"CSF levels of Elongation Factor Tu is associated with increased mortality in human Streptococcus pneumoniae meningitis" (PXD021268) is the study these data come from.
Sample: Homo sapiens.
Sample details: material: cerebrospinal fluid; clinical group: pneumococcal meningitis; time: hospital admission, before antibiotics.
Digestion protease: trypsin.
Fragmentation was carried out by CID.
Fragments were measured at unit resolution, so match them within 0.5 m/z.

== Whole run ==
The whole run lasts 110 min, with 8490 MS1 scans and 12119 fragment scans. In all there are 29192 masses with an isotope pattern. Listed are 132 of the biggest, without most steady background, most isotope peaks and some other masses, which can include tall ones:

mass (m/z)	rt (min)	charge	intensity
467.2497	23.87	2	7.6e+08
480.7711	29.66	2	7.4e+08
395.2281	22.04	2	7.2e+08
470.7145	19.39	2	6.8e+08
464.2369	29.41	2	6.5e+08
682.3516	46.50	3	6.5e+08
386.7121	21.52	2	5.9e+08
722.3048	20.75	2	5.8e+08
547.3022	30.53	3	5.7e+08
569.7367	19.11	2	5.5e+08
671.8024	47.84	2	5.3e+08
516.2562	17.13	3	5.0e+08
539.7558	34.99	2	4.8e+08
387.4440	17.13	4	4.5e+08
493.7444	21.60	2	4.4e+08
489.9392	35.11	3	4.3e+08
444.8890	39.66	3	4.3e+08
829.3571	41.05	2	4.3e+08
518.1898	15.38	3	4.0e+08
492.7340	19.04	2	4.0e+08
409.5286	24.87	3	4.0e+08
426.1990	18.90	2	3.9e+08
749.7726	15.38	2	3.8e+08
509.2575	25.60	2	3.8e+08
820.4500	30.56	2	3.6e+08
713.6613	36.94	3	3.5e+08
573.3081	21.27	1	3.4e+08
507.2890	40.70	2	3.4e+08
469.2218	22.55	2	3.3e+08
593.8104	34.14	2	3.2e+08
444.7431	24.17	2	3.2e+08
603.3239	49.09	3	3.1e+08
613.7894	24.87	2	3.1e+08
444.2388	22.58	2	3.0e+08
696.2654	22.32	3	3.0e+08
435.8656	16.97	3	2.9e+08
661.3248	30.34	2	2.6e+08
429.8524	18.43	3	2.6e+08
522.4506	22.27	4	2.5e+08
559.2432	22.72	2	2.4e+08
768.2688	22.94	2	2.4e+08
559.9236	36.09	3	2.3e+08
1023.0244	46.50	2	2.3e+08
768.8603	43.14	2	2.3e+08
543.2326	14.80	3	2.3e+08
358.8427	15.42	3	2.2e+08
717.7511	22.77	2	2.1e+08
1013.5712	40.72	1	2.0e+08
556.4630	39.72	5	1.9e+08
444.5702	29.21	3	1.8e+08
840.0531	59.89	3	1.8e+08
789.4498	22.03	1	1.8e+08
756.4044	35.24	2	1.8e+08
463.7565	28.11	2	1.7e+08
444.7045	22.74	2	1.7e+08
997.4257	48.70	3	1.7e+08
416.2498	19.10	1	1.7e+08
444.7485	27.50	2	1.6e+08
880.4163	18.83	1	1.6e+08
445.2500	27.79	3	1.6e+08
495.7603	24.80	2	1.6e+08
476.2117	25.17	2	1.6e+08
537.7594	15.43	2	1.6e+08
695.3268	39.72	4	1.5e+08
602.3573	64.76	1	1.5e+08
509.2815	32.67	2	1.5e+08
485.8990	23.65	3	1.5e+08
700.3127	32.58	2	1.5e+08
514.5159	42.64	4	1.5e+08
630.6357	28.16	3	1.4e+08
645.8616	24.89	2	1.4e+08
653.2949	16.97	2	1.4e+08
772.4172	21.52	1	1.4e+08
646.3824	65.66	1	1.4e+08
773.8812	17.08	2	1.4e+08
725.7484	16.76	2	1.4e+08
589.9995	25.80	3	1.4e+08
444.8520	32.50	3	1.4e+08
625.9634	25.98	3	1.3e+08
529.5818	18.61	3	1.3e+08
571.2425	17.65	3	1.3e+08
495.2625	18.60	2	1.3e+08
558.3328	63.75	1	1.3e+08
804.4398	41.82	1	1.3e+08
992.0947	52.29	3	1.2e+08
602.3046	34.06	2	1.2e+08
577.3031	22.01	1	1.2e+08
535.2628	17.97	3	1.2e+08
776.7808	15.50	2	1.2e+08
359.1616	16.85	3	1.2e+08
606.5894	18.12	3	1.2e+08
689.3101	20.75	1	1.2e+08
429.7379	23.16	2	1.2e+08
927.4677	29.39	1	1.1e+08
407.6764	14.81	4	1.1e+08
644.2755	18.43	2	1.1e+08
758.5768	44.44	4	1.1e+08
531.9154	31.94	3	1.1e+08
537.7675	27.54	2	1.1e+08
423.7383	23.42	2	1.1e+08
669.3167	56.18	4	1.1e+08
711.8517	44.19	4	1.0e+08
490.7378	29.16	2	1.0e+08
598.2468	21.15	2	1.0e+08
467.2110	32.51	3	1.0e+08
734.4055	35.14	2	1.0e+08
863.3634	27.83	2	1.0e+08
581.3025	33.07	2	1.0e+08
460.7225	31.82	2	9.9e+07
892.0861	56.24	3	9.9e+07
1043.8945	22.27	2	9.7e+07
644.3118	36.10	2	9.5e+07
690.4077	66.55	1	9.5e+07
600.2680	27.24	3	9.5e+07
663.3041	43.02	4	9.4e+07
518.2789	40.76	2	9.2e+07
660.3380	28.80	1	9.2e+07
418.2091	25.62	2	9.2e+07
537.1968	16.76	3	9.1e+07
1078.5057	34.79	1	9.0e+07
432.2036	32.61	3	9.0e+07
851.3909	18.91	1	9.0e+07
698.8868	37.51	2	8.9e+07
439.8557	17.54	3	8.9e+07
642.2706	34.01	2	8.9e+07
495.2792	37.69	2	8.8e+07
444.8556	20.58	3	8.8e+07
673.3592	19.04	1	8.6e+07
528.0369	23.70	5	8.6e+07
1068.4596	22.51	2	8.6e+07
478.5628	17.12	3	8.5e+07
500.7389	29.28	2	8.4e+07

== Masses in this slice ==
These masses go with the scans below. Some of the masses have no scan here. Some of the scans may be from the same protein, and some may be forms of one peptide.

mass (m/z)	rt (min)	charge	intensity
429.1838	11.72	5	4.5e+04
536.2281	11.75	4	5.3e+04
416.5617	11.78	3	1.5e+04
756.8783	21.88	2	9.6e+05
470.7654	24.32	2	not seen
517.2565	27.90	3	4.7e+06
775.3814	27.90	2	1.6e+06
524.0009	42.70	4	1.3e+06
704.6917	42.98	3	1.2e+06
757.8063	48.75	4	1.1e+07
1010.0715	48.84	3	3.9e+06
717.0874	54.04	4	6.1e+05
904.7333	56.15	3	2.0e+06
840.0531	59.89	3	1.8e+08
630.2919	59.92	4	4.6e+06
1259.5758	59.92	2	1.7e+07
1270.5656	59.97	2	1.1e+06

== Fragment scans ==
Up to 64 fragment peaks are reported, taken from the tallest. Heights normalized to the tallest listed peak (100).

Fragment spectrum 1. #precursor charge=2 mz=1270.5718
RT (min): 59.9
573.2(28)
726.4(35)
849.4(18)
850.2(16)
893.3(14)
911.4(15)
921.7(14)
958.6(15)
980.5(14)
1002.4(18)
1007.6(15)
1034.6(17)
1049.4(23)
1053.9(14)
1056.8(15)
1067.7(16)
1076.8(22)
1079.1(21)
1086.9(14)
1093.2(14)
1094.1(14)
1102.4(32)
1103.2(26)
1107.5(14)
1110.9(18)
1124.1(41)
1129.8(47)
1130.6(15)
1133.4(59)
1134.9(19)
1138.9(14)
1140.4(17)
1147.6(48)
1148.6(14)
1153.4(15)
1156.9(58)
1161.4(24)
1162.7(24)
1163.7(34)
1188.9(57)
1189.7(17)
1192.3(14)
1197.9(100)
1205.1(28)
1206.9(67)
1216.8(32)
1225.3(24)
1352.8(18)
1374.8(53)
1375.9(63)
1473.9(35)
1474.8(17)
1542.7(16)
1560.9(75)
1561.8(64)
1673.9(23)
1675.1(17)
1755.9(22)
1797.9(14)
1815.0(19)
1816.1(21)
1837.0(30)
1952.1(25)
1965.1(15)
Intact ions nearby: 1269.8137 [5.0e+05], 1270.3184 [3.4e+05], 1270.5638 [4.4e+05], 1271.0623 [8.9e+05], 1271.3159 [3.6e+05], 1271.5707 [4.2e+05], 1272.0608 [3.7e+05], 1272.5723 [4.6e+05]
Ions assigned: no assignments
Sequence: no confident match

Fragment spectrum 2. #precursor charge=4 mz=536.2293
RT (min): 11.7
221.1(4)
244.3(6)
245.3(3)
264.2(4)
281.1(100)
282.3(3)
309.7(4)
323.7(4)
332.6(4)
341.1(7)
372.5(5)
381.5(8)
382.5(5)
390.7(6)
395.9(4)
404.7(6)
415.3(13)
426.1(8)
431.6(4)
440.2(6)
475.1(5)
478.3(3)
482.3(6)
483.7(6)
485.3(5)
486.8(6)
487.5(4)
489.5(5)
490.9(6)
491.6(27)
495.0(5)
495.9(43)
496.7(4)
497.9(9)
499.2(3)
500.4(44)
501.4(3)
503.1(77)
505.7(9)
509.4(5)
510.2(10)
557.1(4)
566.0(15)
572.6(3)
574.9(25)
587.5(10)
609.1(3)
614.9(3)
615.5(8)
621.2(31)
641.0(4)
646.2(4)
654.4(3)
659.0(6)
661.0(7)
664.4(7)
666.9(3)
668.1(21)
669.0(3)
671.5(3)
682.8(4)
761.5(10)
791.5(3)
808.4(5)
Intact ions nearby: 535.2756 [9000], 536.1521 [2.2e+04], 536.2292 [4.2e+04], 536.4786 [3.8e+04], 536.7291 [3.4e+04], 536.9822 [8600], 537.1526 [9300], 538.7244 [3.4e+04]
Ions assigned: 381.5 = y6²⁺ | 491.6 = y12³⁺ | 495.9 = y8²⁺ | 497.9 = b8²⁺ | 510.2 = y4-NH3 | 566.0 = y10-H2O²⁺ | 574.9 = y10²⁺ | 587.5 = y14³⁺ | 621.2 = y15³⁺ | 664.4 = y5 | 668.1 = y11²⁺ | 761.5 = y6
Sequence: SGHTC[Carbamidomethyl]QHWSAQTPHTHNR
P(correct): 99%
From: Plasminogen (PLG, P00747)

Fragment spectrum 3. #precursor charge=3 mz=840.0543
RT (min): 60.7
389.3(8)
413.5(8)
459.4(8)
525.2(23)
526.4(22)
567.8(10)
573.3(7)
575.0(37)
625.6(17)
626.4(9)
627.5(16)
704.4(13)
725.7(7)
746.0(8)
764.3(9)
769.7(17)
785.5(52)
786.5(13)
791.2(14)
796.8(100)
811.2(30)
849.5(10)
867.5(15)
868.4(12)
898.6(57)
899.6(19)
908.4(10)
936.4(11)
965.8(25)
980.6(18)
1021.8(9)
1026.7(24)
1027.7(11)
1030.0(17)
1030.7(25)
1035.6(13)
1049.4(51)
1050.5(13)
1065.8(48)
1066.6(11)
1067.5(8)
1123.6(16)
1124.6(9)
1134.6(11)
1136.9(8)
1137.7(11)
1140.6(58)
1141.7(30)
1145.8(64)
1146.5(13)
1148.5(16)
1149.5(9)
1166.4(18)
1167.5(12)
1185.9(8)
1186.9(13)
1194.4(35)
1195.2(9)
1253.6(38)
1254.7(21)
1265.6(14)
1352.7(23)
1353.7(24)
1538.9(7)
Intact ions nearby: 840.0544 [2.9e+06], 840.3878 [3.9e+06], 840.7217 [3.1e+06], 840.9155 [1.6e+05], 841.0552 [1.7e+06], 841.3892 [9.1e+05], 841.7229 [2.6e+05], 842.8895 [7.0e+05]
Ions assigned: 389.3 = b3 | 413.5 = y3 | 575.0 = b10-H2O²⁺ | 625.6 = y5 | 626.4 = y5+i | 627.5 = y10²⁺ | 704.4 = b6 | 764.3 = y19³⁺ | 785.5 = y6 | 786.5 = y6+i | 796.8 = y20³⁺ | 811.2 = b14²⁺ | 849.5 = b7-H2O | 867.5 = b7 or b15²⁺ | 898.6 = y7 | 899.6 = y7+i | 908.4 = y15²⁺ | 965.8 = y16²⁺ | 980.6 = b8 | 1026.7 = y8 | 1027.7 = y8+i | 1030.0 = y17²⁺ | 1049.4 = b9-H2O | 1050.5 = b9-H2O+i | 1065.8 = y18²⁺ | 1123.6 = y9-NH3 | 1124.6 = y9-NH3+i | 1140.6 = y9 | 1141.7 = y9+i | 1145.8 = y19²⁺ | 1148.5 = b10-H2O | 1149.5 = b10-H2O+i | 1166.4 = b10 | 1167.5 = b10+i | 1186.9 = b20²⁺ | 1194.4 = y20²⁺ | 1253.6 = y10 | 1254.7 = y10+i | 1265.6 = b11 | 1352.7 = y11 | 1353.7 = y11+i | 1538.9 = y13
Sequence: MPC[Carbamidomethyl]AEDYLSVVLNQLC[Carbamidomethyl]VLHEK
P(correct): 99%
From: Albumin (ALB, P02768)

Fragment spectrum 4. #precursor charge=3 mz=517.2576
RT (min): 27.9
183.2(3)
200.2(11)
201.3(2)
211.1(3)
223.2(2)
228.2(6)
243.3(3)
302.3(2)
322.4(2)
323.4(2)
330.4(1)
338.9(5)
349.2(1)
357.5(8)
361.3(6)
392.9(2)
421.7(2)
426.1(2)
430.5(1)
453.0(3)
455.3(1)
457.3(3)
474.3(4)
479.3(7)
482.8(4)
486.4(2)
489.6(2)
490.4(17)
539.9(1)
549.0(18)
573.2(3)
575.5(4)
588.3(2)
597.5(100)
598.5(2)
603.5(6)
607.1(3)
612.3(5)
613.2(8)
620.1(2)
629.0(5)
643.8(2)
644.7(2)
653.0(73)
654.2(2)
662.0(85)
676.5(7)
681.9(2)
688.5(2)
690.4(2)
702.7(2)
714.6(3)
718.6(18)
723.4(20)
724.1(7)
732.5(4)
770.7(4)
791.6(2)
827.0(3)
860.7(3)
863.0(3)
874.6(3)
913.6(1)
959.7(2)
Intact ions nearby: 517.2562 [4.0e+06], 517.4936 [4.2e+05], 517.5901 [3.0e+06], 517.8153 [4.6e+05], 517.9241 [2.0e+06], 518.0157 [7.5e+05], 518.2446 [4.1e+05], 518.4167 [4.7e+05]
Ions assigned: 200.2 = a2 | 228.2 = b2 | 357.5 = b3 | 361.3 = y3 | 490.4 = y4 | 549.0 = y9²⁺ | 597.5 = y10²⁺ | 603.5 = y5 | 653.0 = y11-H2O²⁺ | 662.0 = y11²⁺ | 690.4 = b6 | 718.6 = y12²⁺ | 732.5 = y6 | 860.7 = y7
Sequence: NLEPHVQEIEVSR
P(correct): 99%
From: Plasminogen (PLG, P00747)

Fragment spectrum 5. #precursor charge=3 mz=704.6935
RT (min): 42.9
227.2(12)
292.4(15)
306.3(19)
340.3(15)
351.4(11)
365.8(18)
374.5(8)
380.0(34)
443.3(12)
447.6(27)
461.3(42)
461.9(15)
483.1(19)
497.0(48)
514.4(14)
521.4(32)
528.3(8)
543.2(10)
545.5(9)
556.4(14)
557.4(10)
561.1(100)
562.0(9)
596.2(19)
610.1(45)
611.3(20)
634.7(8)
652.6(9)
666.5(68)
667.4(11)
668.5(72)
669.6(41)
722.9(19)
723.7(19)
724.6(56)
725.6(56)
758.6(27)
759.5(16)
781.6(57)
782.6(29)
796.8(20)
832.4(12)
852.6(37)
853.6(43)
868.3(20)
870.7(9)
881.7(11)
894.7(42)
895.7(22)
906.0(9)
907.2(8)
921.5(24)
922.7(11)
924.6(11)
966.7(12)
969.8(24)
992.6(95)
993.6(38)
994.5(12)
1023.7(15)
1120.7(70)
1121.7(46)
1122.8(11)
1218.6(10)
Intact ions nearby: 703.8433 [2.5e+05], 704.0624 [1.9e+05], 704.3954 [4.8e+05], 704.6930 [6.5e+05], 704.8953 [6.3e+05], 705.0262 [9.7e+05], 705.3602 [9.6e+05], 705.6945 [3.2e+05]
Ions assigned: 306.3 = b4²⁺ | 380.0 = b5²⁺ | 461.3 = b6²⁺ | 497.0 = b7²⁺ | 521.4 = y4 | 545.5 = b8²⁺ | 561.1 = y9²⁺ | 610.1 = b9²⁺ | 666.5 = b10²⁺ | 668.5 = y5 | 669.6 = y5+i | 722.9 = b11²⁺ | 758.6 = b5 | 759.5 = b5+i | 781.6 = y6 | 782.6 = y6+i | 796.8 = b12²⁺ | 881.7 = y14²⁺ | 894.7 = y7 | 895.7 = y7+i | 921.5 = b6 | 922.7 = b6+i | 969.8 = b15²⁺ | 992.6 = b7 | 993.6 = b7+i | 1023.7 = y8 | 1120.7 = y9 | 1121.7 = y9+i | 1218.6 = b9
Sequence: [Carbamidomethyl]-RHPYFYAPELLFFAKR
P(correct): 40%
Next best: RH[Carbamidomethyl]PYFYAPELLFFAKR (prob. 30%)
These differ only in where the modification sits.
From: Albumin (ALB, P02768), if the peptide is right

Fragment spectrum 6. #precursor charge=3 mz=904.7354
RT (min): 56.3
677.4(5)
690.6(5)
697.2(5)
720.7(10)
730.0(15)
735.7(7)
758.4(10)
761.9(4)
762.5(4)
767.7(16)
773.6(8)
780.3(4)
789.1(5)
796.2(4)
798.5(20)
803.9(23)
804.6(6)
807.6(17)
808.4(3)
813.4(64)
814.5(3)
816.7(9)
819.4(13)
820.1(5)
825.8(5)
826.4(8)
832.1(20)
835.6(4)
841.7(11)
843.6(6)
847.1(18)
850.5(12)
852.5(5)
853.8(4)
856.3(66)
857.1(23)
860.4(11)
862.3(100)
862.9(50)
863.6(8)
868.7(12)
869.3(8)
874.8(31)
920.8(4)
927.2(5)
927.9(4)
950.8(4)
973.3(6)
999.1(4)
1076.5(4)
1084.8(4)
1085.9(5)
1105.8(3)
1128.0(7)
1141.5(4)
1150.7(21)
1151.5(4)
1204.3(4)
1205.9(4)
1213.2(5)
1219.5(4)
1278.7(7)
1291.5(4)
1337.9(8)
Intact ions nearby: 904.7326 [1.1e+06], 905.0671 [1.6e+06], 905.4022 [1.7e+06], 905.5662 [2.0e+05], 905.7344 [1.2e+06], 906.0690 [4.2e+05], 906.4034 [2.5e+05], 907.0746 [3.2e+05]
Ions assigned: no assignments
Sequence: no peptide assigned

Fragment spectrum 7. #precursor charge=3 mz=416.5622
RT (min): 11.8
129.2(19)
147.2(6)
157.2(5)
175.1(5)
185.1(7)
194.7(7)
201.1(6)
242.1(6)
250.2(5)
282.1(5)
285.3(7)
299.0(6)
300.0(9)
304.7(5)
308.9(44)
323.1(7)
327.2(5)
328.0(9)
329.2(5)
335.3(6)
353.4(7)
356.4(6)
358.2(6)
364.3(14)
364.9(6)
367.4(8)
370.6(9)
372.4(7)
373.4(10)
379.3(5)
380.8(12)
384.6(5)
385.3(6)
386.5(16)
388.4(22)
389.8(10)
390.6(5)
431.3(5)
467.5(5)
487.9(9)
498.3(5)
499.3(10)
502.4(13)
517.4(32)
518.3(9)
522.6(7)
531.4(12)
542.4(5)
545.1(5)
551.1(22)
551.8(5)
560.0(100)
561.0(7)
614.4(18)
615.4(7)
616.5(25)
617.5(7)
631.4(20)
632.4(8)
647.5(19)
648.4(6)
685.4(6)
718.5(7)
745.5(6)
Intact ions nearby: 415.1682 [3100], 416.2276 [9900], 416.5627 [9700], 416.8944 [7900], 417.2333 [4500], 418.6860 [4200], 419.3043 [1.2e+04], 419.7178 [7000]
Ions assigned: 129.2 = y1-H2O | 147.2 = y1 | 308.9 = y5²⁺ | 380.8 = b6²⁺ | 560.0 = y9²⁺ | 631.4 = b5 | 632.4 = b5+i
Sequence: KEM[Oxidation]LIEVIEK
P(correct): 40%
Next best: QLNYIQVELK (prob. 25%)
Different peptides fit this precursor.
From: AP-3 complex subunit beta-1 (AP3B1, O00203), if the peptide is right

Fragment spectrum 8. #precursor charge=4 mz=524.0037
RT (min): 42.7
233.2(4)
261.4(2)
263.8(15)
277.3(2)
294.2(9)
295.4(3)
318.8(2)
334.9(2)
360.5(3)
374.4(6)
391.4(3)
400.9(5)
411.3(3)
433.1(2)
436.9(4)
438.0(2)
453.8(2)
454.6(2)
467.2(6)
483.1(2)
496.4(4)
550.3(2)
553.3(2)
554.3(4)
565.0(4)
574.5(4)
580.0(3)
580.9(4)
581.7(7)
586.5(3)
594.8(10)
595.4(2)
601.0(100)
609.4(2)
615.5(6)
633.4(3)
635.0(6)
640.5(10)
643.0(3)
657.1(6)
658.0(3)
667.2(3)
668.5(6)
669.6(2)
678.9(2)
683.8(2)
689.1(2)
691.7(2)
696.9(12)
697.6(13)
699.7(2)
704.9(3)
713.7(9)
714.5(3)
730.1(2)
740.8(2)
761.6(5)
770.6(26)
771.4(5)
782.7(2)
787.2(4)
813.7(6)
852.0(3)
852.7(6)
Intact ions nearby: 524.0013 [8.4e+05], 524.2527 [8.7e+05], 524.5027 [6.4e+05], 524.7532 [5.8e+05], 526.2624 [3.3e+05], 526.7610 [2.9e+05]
Ions assigned: 294.2 = b2 | 554.3 = b4 | 594.8 = y14-H2O³⁺ | 640.5 = b15³⁺ or y15-H2O³⁺ | 668.5 = y5 | 669.6 = y5+i | 696.9 = y11²⁺ | 713.7 = b11²⁺ | 770.6 = y12²⁺
Sequence: RHPYFYAPELLFFAKR and a calcium ion in place of two protons (+37.947 Da), position not fixed by the fragments
P(correct): 90%
From: Albumin (ALB, P02768)

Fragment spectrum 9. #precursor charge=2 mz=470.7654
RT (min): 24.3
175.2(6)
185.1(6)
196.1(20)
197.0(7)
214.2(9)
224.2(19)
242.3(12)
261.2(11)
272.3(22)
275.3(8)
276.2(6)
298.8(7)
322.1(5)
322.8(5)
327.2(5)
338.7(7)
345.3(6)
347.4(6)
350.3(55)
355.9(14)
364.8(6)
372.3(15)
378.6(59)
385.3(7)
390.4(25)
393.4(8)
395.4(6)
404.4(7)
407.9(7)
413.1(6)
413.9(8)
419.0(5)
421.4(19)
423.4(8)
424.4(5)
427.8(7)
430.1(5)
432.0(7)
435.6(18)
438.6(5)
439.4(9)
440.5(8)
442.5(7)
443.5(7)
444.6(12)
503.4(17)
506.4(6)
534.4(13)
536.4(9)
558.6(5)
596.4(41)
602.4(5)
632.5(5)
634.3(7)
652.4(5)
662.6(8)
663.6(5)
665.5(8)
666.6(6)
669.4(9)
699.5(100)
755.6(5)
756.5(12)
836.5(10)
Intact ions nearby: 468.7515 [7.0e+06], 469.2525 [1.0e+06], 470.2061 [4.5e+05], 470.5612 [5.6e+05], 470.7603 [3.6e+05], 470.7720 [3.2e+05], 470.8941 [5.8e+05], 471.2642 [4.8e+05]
Ions assigned: 214.2 = a2 | 224.2 = b2-H2O | 242.3 = b2 | 261.2 = y2 | 350.3 = y6²⁺ | 372.3 = y3-H2O | 390.4 = y3 | 421.4 = b4-NH3 | 503.4 = y4 | 534.4 = b5-NH3 | 602.4 = y5 | 662.6 = b6-H2O | 699.5 = y6
Sequence: QLPVIENK
P(correct): 99%
From: Plasminogen (PLG, P00747)

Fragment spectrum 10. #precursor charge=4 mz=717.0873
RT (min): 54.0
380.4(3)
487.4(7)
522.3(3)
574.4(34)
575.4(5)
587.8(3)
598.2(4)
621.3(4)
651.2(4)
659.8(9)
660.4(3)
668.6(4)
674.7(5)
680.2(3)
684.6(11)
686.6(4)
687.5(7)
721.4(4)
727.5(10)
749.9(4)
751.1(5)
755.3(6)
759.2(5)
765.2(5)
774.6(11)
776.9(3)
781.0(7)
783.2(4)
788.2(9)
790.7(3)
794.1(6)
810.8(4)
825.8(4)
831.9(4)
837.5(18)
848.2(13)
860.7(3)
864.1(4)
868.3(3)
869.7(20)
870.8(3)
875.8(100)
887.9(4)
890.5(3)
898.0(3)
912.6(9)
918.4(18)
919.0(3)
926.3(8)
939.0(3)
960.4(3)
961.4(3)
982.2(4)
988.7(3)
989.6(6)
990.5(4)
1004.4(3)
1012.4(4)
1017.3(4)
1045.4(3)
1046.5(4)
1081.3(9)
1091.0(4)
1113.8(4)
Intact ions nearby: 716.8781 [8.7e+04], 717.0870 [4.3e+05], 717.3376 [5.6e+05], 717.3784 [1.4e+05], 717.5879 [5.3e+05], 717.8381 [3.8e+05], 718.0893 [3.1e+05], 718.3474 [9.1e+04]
Ions assigned: no assignments
Sequence: not identified

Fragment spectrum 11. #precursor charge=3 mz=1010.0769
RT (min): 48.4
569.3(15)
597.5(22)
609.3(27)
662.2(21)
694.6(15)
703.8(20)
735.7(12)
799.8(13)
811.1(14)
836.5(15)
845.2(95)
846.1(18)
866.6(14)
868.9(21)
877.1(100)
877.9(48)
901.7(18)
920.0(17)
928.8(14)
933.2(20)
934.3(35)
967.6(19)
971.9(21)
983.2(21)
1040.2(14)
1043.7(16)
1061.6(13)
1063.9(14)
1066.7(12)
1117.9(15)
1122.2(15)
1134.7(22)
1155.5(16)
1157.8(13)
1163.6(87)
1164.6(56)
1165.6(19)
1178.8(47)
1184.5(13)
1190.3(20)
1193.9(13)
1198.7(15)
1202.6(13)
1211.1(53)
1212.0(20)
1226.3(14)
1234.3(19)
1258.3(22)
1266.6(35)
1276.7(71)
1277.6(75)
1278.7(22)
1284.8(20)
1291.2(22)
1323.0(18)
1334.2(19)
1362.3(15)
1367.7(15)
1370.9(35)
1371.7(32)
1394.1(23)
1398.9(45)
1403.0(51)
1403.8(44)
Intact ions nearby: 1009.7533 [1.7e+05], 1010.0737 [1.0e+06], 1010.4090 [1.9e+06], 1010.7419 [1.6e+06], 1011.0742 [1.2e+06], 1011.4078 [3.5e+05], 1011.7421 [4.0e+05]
Ions assigned: 569.3 = b5 | 609.3 = y5 | 866.6 = y8 | 877.1 = b15²⁺ | 1066.7 = y10 | 1155.5 = b10 | 1163.6 = y11 | 1164.6 = y11+i | 1276.7 = y12 | 1323.0 = y24²⁺ | 1403.0 = y25²⁺
Sequence: SHC[Carbamidomethyl]IAEVENDEM[Oxidation]PADLPSLAADFVESK with a calcium ion in place of two protons (+37.947 Da) (unlocalised)
P(correct): 90%
From: Albumin (ALB, P02768)

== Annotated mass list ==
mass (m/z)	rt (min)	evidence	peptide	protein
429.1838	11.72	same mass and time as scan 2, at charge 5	SGHTC[Carbamidomethyl]QHWSAQTPHTHNR	PLG
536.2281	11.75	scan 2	SGHTC[Carbamidomethyl]QHWSAQTPHTHNR	PLG
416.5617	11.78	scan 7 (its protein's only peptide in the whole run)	KEM[Oxidation]LIEVIEK (only a guess)	AP3B1, if the peptide is right (rests on one peptide)
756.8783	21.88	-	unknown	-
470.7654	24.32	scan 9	QLPVIENK	PLG
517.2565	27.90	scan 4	NLEPHVQEIEVSR	PLG
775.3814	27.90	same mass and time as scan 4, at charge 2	NLEPHVQEIEVSR	PLG
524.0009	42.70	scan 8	RHPYFYAPELLFFAKR and a calcium ion in place of two protons (+37.947 Da), position not fixed by the fragments	ALB
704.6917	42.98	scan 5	[Carbamidomethyl]-RHPYFYAPELLFFAKR (only a guess)	ALB, if the peptide is right
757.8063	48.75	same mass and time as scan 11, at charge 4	SHC[Carbamidomethyl]IAEVENDEM[Oxidation]PADLPSLAADFVESK + a calcium ion in place of two protons (+37.947 Da) (site open)	ALB
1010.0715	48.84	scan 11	SHC[Carbamidomethyl]IAEVENDEM[Oxidation]PADLPSLAADFVESK with a calcium ion in place of two protons (+37.947 Da); the site is not settled	ALB
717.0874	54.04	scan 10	unknown	-
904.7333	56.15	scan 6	unknown	-
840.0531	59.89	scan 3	MPC[Carbamidomethyl]AEDYLSVVLNQLC[Carbamidomethyl]VLHEK	ALB
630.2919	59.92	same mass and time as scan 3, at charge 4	MPC[Carbamidomethyl]AEDYLSVVLNQLC[Carbamidomethyl]VLHEK	ALB
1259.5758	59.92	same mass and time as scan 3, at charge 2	MPC[Carbamidomethyl]AEDYLSVVLNQLC[Carbamidomethyl]VLHEK	ALB
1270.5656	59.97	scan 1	unknown	-

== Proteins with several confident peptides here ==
- Scans 2, 4 and 9: 3 peptides of Plasminogen (PLG, P00747). These scans cover residues 292-309, 644-656 and 720-727 of its 810 residues.
- Scans 3, 8 and 11: 3 peptides of Albumin (ALB, P02768). These scans cover residues 169-184, 311-337 and 470-490 of its 609 residues. Scan 5 may belong here too.